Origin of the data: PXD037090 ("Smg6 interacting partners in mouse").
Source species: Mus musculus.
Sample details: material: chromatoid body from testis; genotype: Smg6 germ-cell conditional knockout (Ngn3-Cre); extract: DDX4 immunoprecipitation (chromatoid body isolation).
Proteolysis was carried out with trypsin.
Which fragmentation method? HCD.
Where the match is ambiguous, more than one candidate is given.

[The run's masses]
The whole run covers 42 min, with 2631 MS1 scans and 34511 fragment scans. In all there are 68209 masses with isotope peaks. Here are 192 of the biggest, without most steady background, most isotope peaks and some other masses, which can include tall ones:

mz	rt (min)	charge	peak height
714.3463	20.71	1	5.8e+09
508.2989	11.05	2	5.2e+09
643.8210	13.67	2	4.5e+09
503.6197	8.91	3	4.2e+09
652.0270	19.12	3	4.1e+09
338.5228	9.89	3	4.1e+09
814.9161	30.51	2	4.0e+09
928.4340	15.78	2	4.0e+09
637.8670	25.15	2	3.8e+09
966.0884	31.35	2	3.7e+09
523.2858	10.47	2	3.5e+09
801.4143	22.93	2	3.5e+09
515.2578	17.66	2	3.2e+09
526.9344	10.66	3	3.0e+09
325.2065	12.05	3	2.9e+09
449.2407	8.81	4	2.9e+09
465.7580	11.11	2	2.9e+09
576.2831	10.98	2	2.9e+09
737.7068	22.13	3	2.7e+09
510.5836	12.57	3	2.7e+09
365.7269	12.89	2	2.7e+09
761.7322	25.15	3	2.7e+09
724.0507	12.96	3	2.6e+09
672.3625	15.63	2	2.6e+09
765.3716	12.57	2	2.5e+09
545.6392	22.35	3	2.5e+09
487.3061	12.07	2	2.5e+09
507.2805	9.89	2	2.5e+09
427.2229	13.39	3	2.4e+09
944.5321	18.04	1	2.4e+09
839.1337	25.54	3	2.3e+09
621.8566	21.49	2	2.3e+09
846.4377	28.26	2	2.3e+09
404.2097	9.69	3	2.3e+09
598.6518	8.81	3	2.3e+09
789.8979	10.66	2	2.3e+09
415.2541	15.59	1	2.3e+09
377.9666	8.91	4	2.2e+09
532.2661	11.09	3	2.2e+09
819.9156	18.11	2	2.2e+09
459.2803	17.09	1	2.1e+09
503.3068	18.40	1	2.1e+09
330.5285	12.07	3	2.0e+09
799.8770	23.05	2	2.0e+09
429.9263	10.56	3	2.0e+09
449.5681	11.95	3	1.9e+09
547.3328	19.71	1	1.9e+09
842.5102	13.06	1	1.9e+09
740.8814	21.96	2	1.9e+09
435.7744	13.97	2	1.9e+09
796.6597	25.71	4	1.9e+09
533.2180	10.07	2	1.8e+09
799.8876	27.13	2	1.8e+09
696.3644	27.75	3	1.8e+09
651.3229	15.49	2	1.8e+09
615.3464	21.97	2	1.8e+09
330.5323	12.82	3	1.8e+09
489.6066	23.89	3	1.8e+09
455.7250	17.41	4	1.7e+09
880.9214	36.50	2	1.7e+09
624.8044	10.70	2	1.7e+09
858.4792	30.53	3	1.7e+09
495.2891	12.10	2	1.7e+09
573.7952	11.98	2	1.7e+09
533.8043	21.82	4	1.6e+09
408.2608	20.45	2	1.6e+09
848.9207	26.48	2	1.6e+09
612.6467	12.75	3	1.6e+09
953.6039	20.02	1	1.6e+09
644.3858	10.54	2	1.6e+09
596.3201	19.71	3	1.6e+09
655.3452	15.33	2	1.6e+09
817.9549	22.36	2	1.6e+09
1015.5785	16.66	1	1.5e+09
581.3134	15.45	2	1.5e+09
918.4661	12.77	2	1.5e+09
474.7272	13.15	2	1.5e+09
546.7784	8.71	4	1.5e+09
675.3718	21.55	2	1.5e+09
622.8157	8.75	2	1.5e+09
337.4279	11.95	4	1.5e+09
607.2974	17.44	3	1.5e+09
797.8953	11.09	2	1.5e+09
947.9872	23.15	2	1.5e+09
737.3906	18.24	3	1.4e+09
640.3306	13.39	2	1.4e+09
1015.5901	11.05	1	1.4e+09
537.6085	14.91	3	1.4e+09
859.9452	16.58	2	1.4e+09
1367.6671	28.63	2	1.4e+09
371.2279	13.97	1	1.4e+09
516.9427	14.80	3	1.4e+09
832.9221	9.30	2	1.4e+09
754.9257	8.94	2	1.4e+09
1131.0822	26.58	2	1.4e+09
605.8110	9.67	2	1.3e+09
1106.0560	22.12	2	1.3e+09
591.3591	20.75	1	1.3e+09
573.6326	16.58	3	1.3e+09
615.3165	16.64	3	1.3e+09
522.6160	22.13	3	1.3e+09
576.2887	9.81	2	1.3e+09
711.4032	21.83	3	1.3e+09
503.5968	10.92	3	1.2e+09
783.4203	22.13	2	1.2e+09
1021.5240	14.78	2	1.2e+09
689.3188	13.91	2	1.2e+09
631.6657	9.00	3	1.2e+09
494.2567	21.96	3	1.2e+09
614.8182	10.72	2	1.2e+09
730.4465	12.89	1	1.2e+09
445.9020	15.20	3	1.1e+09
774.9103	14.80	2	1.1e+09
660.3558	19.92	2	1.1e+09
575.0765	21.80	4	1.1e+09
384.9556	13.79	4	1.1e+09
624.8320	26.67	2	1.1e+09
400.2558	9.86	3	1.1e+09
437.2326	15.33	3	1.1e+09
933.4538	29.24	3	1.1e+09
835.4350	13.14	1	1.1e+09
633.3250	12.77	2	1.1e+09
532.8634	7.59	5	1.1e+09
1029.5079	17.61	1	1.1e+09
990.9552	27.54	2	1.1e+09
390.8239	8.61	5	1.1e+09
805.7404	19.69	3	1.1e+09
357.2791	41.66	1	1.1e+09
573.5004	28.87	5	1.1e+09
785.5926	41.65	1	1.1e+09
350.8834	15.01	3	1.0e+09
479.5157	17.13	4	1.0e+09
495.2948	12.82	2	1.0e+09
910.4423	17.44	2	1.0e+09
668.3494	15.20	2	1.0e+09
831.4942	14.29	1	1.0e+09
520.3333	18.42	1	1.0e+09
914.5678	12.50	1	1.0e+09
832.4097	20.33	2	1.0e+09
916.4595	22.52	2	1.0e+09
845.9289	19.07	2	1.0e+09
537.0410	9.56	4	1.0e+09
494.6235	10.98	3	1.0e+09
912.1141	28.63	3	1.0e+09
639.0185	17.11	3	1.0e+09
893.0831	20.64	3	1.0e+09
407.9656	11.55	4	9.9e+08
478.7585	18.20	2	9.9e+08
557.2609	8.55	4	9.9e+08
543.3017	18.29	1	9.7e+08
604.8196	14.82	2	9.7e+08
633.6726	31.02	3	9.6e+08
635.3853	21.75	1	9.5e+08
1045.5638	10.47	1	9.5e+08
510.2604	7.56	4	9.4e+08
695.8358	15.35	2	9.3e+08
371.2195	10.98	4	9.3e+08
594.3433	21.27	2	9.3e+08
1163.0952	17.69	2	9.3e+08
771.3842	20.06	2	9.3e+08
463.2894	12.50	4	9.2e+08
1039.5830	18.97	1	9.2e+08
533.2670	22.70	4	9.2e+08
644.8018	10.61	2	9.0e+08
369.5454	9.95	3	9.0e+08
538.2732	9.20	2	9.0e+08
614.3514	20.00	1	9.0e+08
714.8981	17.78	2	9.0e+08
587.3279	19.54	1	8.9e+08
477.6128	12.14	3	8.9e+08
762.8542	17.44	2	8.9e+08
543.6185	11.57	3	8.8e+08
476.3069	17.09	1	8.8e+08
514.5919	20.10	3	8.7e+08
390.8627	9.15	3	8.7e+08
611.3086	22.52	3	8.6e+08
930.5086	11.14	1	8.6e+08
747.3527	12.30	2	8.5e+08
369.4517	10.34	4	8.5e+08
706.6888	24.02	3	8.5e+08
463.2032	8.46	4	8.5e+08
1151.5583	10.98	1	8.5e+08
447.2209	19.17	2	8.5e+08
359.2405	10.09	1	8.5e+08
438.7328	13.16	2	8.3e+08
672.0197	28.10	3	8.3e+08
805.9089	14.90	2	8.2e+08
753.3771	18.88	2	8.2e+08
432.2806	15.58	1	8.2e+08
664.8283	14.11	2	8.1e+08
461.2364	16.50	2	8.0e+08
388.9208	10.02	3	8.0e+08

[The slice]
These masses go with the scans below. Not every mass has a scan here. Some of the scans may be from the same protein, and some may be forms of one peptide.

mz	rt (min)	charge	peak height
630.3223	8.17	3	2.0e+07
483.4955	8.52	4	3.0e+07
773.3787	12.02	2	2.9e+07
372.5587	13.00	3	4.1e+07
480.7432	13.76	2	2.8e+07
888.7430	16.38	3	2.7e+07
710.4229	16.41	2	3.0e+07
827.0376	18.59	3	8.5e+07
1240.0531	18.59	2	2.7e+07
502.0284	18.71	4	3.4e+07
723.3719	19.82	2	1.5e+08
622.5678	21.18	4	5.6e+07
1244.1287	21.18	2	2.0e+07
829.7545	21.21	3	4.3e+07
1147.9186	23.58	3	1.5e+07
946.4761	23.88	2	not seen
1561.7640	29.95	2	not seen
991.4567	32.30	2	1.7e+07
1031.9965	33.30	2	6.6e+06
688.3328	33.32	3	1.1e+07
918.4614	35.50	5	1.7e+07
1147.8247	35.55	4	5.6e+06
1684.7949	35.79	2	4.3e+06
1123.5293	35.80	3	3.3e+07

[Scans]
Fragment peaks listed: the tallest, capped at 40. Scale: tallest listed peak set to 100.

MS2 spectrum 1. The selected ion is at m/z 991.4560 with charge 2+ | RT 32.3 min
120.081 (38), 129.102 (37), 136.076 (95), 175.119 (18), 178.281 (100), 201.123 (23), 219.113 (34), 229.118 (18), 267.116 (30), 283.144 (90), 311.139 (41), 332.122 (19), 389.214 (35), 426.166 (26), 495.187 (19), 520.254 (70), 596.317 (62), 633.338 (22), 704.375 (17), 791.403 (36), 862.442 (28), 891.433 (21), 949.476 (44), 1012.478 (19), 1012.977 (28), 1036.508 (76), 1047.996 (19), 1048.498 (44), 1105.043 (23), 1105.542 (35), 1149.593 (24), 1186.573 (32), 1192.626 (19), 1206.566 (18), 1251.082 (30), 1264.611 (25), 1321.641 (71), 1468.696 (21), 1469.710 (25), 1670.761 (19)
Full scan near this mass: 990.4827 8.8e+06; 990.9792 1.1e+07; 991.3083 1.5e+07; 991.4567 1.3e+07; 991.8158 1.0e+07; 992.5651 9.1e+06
Best hit: unknown
A peptide near this m/z would explain some peaks: YFDSFGDLSSASAIMGNAK/2 at m/z 990.96, with 311.14 b2 | 389.21 y4 | 426.17 b3 | 520.25 y5 | 633.34 y6 | 704.38 y7 | 791.40 y8 | 862.44 y9 | 949.48 y10 | 1036.51 y11 | 1149.59 y12 | 1321.64 y14 | 1670.76 y17

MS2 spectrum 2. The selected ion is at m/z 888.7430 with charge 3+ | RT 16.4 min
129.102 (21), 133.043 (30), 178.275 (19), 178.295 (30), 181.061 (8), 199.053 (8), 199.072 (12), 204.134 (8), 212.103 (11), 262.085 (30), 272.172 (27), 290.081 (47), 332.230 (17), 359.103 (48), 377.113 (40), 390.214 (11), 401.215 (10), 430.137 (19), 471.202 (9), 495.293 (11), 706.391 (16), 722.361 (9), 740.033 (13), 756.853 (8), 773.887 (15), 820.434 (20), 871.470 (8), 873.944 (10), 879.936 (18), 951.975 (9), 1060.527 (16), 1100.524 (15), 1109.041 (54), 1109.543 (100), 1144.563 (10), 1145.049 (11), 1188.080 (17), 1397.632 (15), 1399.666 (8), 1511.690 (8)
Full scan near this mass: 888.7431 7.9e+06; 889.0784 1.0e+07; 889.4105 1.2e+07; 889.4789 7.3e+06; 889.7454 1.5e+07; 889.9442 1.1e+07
Best hit: C(cam)ESAPGC(cam)GVWQRPMIDNPNYKGK
Confidence: high, 99%
From: Calnexin (Canx, P35564)
Annotated peaks: 1109.54 y19^2 13C | 1109.04 y19^2 | 359.10 b3-H2O | 290.08 b2 | 377.11 b3 | 262.09 a2 | 133.04 a1 | 129.10 y1-H2O | 820.43 y7 | 430.14 b4-H2O | 1188.08 y21^2 | 332.23 y3 | 706.39 y6 | 1100.52 y19-NH3^2 | 212.10 internal NP | 495.29 y4 | 873.94 y14^2 | 1144.56 y20^2 | 471.20 internal PGC(cam)GV | 204.13 y2

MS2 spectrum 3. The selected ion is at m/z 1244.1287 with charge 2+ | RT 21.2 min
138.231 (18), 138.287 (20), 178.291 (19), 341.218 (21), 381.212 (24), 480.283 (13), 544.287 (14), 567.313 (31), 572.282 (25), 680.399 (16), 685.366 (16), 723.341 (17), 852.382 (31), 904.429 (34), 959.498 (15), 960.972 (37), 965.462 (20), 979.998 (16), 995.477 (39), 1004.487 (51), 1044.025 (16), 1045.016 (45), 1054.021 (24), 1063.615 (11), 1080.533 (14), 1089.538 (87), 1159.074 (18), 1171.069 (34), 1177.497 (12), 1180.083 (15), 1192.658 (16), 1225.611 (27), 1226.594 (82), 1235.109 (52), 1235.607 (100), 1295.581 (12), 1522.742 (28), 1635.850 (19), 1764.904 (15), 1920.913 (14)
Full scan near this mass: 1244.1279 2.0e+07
Best hit: AVTEQGHELSNEERNLLSVAYK
Confidence: high, 99%
From: 14-3-3 protein beta/alpha (Ywhab, Q9CQV8)
Annotated peaks: 1235.61 p-NH3^2 | 1089.54 b20^2 | 1235.11 p-H2O^2 | 1004.49 b18^2 | 1045.02 b19-H2O^2 | 995.48 b18-H2O^2 | 960.97 b17^2 | 1171.07 b21^2 | 904.43 b16^2 | 567.31 y5 | 852.38 b8 | 381.21 y3 | 1054.02 b19^2 | 341.22 internal NLL | 965.46 b9 | 1635.85 y14 | 1159.07 y20^2 | 723.34 b7 | 1044.03 y18^2 | 980.00 y17^2 | 680.40 y6 | 1192.66 y10 | 1764.90 y15 | 1080.53 b20-H2O^2 | 480.28 y4 | 1295.58 b12 | 1063.62 y9

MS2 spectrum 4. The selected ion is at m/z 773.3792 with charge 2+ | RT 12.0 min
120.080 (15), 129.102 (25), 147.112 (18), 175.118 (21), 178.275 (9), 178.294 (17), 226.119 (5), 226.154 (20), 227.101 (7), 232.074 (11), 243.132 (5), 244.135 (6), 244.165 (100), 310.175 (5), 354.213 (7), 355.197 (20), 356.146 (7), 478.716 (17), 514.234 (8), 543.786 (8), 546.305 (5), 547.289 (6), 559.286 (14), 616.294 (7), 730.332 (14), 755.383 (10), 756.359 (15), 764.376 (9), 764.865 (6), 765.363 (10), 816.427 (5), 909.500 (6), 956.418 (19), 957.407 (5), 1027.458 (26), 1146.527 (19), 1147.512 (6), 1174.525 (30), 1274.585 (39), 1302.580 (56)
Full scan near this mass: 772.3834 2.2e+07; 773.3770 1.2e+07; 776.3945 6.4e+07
Best hit: AC(cam)LDRNPEAFQPK
Confidence: high, 99%
From: Tesmin (Tesmin, Q9WTJ6)
Annotated peaks: 244.17 y2 | 1302.58 b11 | 1274.59 a11 | 1174.53 b10 | 1027.46 b9 | 129.10 y1-H2O | 355.20 y3-NH3 | 226.15 y2-H2O | 1146.53 a10 | 956.42 b8 | 147.11 y1 | 478.72 b8^2 | 120.08 Imm-F | 730.33 b6 | 232.07 b2 | 765.36 p-NH3^2 13C | 764.38 p-H2O^2 | 543.79 y9^2 | 514.23 b9^2 | 354.21 y3-H2O | 227.10 internal PE | 764.87 p-NH3^2 | 816.43 y7 | 226.12 internal QP

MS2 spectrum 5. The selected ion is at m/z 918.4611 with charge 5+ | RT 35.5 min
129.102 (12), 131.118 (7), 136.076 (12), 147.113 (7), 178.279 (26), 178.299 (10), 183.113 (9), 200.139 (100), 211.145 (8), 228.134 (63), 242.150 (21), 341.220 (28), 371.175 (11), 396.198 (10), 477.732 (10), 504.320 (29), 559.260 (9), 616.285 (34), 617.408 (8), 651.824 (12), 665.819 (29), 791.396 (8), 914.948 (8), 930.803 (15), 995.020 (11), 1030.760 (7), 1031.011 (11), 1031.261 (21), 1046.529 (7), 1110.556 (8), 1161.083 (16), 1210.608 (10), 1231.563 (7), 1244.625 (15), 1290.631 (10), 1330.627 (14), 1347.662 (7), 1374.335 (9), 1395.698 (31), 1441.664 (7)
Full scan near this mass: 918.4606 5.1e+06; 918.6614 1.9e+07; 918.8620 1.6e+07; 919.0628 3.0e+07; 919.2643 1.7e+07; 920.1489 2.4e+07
Best hit: NIIQPPSC(cam)VLHYYNVPLC(cam)VTEETFTKLC(cam)NDHEVLPFIK
Confidence: fairly high, 90%
From: Heterogeneous nuclear ribonucleoprotein L-like (Hnrnpll, Q921F4)
Annotated peaks: 200.14 a2 | 228.13 b2 | 1395.70 y23^2 | 504.32 y4 | 341.22 b3 | 242.15 internal IQ | 1161.08 y19^2 | 930.80 y23^3 | 129.10 y1-H2O | 136.08 Imm-Y | 371.18 internal PLC(cam) | 1290.63 y21^2 | 1210.61 y20^2 | 1110.56 y18^2 | 617.41 y5 | 211.15 internal PL | 147.11 y1

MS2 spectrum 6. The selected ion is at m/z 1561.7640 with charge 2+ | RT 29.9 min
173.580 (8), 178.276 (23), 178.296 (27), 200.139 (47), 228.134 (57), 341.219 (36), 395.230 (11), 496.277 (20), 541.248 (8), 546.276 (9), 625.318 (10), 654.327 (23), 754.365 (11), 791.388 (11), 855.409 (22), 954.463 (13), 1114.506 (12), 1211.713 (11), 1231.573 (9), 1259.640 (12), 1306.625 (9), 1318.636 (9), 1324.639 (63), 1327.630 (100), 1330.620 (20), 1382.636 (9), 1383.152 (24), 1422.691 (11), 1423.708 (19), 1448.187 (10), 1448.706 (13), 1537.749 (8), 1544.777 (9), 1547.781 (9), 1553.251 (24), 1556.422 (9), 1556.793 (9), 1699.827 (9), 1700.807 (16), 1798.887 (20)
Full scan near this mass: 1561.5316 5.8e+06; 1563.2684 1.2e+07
Best hit: NIIQPPSC(cam)VLHYYNVPLC(cam)VTEETFTK
Confidence: high, 99%
From: Heterogeneous nuclear ribonucleoprotein L-like (Hnrnpll, Q921F4)
Annotated peaks: 1327.63 y22^2 | 1324.64 y11 | 228.13 b2 | 200.14 a2 | 341.22 b3 | 1553.25 p-NH3^2 | 1383.15 y23-NH3^2 | 654.33 internal PPSC(cam)VL | 855.41 y7 | 496.28 y4 | 1798.89 b15 | 1423.71 y12 | 1700.81 y14 | 954.46 y8 | 1259.64 b11 | 1114.51 y9 | 395.23 y3 | 754.37 y6 | 625.32 y5 | 1448.19 y24^2 | 1306.63 y11-H2O | 1699.83 b14 | 1382.64 y23-H2O^2 | 1318.64 y22-H2O^2 | 1537.75 y13

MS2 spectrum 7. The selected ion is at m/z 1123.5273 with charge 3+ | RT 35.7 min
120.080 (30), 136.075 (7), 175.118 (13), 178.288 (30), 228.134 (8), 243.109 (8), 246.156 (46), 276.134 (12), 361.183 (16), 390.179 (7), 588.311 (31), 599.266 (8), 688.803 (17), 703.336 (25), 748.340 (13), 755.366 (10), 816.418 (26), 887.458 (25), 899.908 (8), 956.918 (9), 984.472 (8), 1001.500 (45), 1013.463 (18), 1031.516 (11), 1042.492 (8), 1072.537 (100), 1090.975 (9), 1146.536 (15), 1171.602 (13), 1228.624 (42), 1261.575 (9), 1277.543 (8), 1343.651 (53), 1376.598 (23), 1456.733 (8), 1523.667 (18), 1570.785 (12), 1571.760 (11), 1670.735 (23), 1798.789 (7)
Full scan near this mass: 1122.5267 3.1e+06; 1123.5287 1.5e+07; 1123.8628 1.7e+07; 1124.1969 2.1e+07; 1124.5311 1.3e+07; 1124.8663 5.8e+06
Best hit: VGPDTERIYDDDFFQNLDGVANALDNIDAR
Confidence: high, 99%
From: Ubiquitin-like modifier-activating enzyme 1 (Uba1, Q02053)
Annotated peaks: 1072.54 y10 | 1343.65 y13 | 246.16 y2 | 1001.50 y9 | 1228.62 y12 | 588.31 y5 | 120.08 Imm-F | 816.42 y7 | 703.34 y6 | 887.46 y8 | 1376.60 b12 | 1670.74 b14 | 1013.46 b17^2 | 1523.67 b13 | 688.80 b12^2 | 361.18 y3 | 1146.54 b10 | 175.12 y1 | 1171.60 y11 | 1570.79 y15 | 276.13 internal FQ | 1031.52 b9 | 755.37 b7 | 956.92 b16^2 | 1090.98 b19-NH3^2 | 1261.58 b11 | 1456.73 y14 | 228.13 internal NL | 243.11 internal QN | 599.27 b6 | 984.47 y9-NH3 | 899.91 b15^2 | 1798.79 b15 | 390.18 internal FQN | 136.08 Imm-Y

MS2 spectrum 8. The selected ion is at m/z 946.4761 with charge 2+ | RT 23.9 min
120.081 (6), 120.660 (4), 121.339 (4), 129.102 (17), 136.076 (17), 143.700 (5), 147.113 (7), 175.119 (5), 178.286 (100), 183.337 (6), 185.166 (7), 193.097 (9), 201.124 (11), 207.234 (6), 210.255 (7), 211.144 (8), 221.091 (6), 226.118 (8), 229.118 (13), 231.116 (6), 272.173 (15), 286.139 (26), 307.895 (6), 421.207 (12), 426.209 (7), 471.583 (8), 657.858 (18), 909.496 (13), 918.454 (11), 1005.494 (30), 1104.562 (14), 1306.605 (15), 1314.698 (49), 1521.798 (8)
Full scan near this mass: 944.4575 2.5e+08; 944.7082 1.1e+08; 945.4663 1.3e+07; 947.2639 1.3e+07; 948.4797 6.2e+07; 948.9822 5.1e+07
Best hit: DLGYEPLVSWEEAKQK
Confidence: fairly high, 90%
From: 3 beta-hydroxysteroid dehydrogenase/Delta 5-->4-isomerase type 2 (Hsd3b2, P26149) (or a close relative)
Annotated peaks: 1314.70 y11 | 1005.49 y8 | 286.14 b3 | 657.86 y11^2 | 129.10 y1-H2O | 136.08 Imm-Y | 1104.56 y9 | 229.12 b2 | 201.12 a2 | 918.45 y7 | 193.10 internal GY-CO | 211.14 internal PL | 147.11 y1 | 221.09 internal GY

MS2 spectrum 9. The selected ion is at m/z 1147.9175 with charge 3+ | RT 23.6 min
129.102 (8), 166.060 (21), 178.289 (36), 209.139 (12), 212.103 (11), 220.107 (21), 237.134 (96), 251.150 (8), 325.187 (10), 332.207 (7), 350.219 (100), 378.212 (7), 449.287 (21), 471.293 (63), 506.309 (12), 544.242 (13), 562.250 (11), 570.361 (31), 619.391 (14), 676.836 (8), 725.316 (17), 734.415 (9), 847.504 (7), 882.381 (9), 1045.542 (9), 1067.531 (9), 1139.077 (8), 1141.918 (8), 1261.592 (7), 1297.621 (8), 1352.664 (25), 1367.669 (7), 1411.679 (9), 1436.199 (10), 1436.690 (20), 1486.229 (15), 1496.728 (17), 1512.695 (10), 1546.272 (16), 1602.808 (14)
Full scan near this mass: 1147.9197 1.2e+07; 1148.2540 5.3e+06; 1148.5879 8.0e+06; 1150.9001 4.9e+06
Best hit: no reliable match

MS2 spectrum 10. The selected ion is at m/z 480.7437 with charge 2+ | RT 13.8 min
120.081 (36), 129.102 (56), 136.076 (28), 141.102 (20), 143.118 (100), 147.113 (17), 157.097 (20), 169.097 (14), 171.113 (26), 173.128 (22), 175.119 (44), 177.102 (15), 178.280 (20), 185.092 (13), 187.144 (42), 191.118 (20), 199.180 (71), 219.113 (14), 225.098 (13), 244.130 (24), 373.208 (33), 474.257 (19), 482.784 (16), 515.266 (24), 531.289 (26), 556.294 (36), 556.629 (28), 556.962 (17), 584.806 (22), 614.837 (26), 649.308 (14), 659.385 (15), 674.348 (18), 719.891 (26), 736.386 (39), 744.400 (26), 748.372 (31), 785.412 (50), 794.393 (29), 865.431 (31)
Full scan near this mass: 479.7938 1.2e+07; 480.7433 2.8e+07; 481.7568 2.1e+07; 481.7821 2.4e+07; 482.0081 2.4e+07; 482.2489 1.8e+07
Best hit: no reliable match

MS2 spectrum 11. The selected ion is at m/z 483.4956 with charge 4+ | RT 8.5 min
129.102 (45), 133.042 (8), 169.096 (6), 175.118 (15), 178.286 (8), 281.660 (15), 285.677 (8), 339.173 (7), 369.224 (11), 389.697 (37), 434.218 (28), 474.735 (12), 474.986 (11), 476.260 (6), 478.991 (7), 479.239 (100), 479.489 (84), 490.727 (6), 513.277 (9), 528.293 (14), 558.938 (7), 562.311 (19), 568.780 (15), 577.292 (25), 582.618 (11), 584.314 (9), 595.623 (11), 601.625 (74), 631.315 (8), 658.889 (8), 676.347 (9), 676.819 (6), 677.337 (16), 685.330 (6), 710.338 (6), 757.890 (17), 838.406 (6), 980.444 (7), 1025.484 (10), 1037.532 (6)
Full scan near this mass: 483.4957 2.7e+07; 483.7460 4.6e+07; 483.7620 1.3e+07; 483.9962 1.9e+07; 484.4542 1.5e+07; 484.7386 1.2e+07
Best hit: KGAC(cam)PRPAISDTDKC(cam)VR
Confidence: high, 99%
From: Taperin (Tprn, A2AI08)
Annotated peaks: 479.24 p-NH3^4 | 479.49 p-NH3^4 13C | 601.63 y16^3 | 389.70 y6^2 | 434.22 y3 | 577.29 b11^2 | 562.31 y4 | 757.89 y13^2 | 677.34 y5 | 281.66 y4^2 | 175.12 y1 | 568.78 b11-NH3^2 | 582.62 y15^3 | 133.04 Imm-C(cam) | 631.32 y11^2 | 339.17 y5^2 | 558.94 y14^3 | 478.99 p-H2O^4 | 980.44 y8 | 685.33 b13^2 | 169.10 b2-NH3 | 476.26 b9^2 | 676.82 b13-NH3^2 | 490.73 y8^2

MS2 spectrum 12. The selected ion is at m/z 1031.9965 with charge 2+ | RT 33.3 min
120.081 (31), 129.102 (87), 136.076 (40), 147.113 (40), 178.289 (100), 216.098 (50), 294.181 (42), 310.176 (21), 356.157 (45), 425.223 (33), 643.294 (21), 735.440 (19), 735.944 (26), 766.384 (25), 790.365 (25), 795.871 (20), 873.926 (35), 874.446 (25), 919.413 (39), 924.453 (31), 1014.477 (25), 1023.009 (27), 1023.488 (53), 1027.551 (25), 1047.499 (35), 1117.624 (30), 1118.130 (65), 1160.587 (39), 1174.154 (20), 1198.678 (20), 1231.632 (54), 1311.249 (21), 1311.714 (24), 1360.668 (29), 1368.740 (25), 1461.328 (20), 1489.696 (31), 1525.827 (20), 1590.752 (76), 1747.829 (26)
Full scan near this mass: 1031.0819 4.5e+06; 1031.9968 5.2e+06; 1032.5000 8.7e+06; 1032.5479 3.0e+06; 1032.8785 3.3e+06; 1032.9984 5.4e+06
Best hit: NTTGVTEEALKEFSMMFK
Confidence: high, 99%
From: Spectrin alpha chain, non-erythrocytic 1 (Sptan1, P16546)
Annotated peaks: 129.10 y1-H2O | 1590.75 y13 | 1231.63 y10 | 1023.49 p-NH3^2 | 216.10 b2 | 356.16 b4-H2O | 294.18 y2 | 147.11 y1 | 1160.59 y9 | 919.41 y7 | 873.93 y15^2 | 1047.50 y8 | 425.22 y3 | 1489.70 y12 | 120.08 Imm-F | 924.45 y16^2 | 1360.67 y11 | 790.37 y6 | 643.29 y5 | 795.87 y13^2

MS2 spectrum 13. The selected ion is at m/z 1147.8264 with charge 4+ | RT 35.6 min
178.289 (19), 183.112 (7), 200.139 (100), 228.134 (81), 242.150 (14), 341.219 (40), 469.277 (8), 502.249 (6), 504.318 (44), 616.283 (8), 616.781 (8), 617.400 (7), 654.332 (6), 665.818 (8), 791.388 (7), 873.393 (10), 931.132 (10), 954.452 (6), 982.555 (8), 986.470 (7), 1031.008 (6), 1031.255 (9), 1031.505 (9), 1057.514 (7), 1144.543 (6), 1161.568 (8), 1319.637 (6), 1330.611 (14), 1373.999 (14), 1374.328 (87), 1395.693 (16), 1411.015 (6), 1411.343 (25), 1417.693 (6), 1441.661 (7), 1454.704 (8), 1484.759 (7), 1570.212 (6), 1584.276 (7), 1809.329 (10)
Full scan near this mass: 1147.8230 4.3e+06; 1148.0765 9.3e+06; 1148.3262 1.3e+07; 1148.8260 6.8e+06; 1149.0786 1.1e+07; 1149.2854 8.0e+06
Same neutral mass as scan 5, at another charge and at about the same time. Shared peaks include scan 5's b2, b3, y4, y5 and y23^2.
Best hit: NIIQPPSC(cam)VLHYYNVPLC(cam)VTEETFTKLC(cam)NDHEVLPFIK
Confidence: low, 60%
From: Heterogeneous nuclear ribonucleoprotein L-like (Hnrnpll, Q921F4), if the peptide is right
Annotated peaks: 200.14 a2 | 228.13 b2 | 504.32 y4 | 341.22 b3 | 1395.69 y23^2 | 1374.00 y34^3 | 242.15 internal IQ | 469.28 b4 | 1484.76 y12 | 617.40 y5 | 654.33 internal PPSC(cam)VL

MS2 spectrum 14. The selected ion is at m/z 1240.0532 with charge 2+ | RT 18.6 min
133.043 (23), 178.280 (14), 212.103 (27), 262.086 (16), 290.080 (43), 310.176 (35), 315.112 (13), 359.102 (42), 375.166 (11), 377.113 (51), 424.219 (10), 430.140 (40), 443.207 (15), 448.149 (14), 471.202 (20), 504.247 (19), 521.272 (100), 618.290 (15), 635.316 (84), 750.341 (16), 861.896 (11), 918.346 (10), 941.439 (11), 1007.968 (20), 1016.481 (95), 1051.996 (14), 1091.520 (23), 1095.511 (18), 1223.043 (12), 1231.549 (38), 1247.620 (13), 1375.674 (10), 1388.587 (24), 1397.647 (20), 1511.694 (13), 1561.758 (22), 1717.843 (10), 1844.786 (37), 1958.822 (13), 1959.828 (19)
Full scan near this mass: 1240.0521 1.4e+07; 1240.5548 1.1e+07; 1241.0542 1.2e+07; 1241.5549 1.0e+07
Against scan 2, this peptide measures about 185.12 Da lighter. Shared peaks include scan 2's b2 and b3. Moved by the same mass, divided by the ion's charge: that scan's y4 to 310.18 (y2 here), y6 to 521.27 (y4 here), y7 to 635.32 (y5 here), y19^2 to 1016.48 (y17^2 here), y20^2 to 1052.00 (y18^2 here).
Best hit: C(cam)ESAPGC(cam)GVWQRPMIDNPNYK
Confidence: high, 99%
From: Calnexin (Canx, P35564)
Annotated peaks: 521.27 y4 | 1016.48 y17^2 | 635.32 y5 | 377.11 b3 | 290.08 b2 | 359.10 b3-H2O | 430.14 b4-H2O | 1844.79 b16 | 310.18 y2 | 212.10 internal NP | 1388.59 b12 | 1091.52 y9 | 133.04 a1 | 1561.76 y12 | 471.20 internal PGC(cam)GV | 1007.97 y17-NH3^2 | 1959.83 b17 13C | 504.25 y4-NH3 | 1095.51 y19^2 | 750.34 y6 | 262.09 a2 | 618.29 y5-NH3 | 448.15 b4 | 1052.00 y18^2 | 1247.62 y10 | 1958.82 b17 | 315.11 internal PGC(cam) | 375.17 internal PNY | 918.35 b9 | 1375.67 y11 | 1717.84 y14 | 424.22 y3

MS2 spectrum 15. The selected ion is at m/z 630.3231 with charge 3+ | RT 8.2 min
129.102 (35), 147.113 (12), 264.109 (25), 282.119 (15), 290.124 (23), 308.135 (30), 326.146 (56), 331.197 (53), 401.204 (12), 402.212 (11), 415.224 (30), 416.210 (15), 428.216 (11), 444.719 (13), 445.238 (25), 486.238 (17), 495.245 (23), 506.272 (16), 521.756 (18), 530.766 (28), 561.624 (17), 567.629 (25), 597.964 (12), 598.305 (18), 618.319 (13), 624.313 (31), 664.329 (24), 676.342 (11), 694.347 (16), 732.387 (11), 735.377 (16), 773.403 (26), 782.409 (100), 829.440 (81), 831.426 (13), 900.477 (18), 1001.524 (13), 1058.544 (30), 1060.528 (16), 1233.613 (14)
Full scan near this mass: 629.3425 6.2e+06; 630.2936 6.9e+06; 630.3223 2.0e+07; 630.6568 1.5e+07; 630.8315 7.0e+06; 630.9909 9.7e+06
Best hit: STHPVTAHGTAPSTVNPSK
Confidence: high, 99%
From: Nucleolar protein 8 (Nol8, Q3UHX0)
Annotated peaks: 782.41 y16^2 | 829.44 y8 | 326.15 b3 | 331.20 y3 | 129.10 y1-H2O | 624.31 p-H2O^3 | 308.14 b3-H2O | 415.22 y8^2 | 1058.54 y11 | 530.77 b11^2 | 773.40 y16-H2O^2 | 567.63 y17^3 | 445.24 y4 | 664.33 b14-H2O^2 | 495.25 b10^2 | 521.76 b11-H2O^2 | 900.48 y9 | 598.31 y12^2 | 486.24 b10-H2O^2 | 694.35 b7 | 506.27 internal PVTAH | 416.21 b8^2 | 444.72 b9^2 | 1001.52 y10 | 147.11 y1 | 428.22 y4-NH3 | 732.39 y7 | 676.34 b7-H2O

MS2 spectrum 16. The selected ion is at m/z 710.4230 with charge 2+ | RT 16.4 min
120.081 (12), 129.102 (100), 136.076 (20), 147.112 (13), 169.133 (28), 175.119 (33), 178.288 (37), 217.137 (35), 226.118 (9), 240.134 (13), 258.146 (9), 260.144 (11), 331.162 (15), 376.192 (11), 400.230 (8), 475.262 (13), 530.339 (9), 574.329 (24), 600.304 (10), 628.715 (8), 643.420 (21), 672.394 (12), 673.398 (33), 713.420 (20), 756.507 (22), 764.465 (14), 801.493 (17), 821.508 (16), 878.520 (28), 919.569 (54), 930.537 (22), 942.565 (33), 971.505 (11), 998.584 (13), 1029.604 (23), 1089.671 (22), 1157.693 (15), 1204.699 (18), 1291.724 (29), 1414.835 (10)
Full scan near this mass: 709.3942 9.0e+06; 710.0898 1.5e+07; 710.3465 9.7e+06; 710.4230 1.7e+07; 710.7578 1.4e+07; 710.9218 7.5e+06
Best hit: KSDGIYIINLKR
Confidence: high, 99%
From: Small ribosomal subunit protein uS2 (Rpsa, P14206)
Annotated peaks: 919.57 y7 | 175.12 y1 | 1291.72 y11 | 1089.67 y9 | 756.51 y6 | 643.42 y5 | 136.08 Imm-Y | 1204.70 y10 | 331.16 b3 | 530.34 y4

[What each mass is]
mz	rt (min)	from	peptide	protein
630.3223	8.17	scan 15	STHPVTAHGTAPSTVNPSK	Nol8
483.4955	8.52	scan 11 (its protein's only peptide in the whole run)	KGAC(cam)PRPAISDTDKC(cam)VR	Tprn (rests on one peptide)
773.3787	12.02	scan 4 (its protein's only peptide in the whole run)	AC(cam)LDRNPEAFQPK	Tesmin (rests on one peptide)
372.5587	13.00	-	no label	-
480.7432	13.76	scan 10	no label	-
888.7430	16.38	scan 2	C(cam)ESAPGC(cam)GVWQRPMIDNPNYKGK	Canx
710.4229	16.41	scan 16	KSDGIYIINLKR	Rpsa
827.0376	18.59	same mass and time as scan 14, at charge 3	C(cam)ESAPGC(cam)GVWQRPMIDNPNYK	Canx
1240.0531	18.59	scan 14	C(cam)ESAPGC(cam)GVWQRPMIDNPNYK	Canx
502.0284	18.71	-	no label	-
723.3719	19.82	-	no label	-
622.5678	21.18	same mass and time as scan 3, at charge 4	AVTEQGHELSNEERNLLSVAYK	Ywhab
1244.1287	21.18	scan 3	AVTEQGHELSNEERNLLSVAYK	Ywhab
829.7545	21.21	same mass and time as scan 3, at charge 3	AVTEQGHELSNEERNLLSVAYK	Ywhab
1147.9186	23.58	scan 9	no label	-
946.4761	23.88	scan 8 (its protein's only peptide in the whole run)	DLGYEPLVSWEEAKQK	Hsd3b2 (or a close relative) (rests on one peptide)
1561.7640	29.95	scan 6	NIIQPPSC(cam)VLHYYNVPLC(cam)VTEETFTK	Hnrnpll
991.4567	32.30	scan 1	no label	-
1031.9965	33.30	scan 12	NTTGVTEEALKEFSMMFK	Sptan1
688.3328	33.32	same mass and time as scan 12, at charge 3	NTTGVTEEALKEFSMMFK	Sptan1
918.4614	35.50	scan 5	NIIQPPSC(cam)VLHYYNVPLC(cam)VTEETFTKLC(cam)NDHEVLPFIK	Hnrnpll
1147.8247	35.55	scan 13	NIIQPPSC(cam)VLHYYNVPLC(cam)VTEETFTKLC(cam)NDHEVLPFIK (uncertain)	Hnrnpll, if the peptide is right
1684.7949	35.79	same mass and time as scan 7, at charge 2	VGPDTERIYDDDFFQNLDGVANALDNIDAR	Uba1
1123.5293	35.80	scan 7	VGPDTERIYDDDFFQNLDGVANALDNIDAR	Uba1

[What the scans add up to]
- Scans 2 and 14: 2 peptides of Calnexin (Canx, P35564). These scans cover residues 361-383 of its 591 residues.
- Scans 5 and 6: 2 peptides of Heterogeneous nuclear ribonucleoprotein L-like (Hnrnpll, Q921F4). These scans cover residues 496-533 of its 591 residues. Scan 13 may belong here too.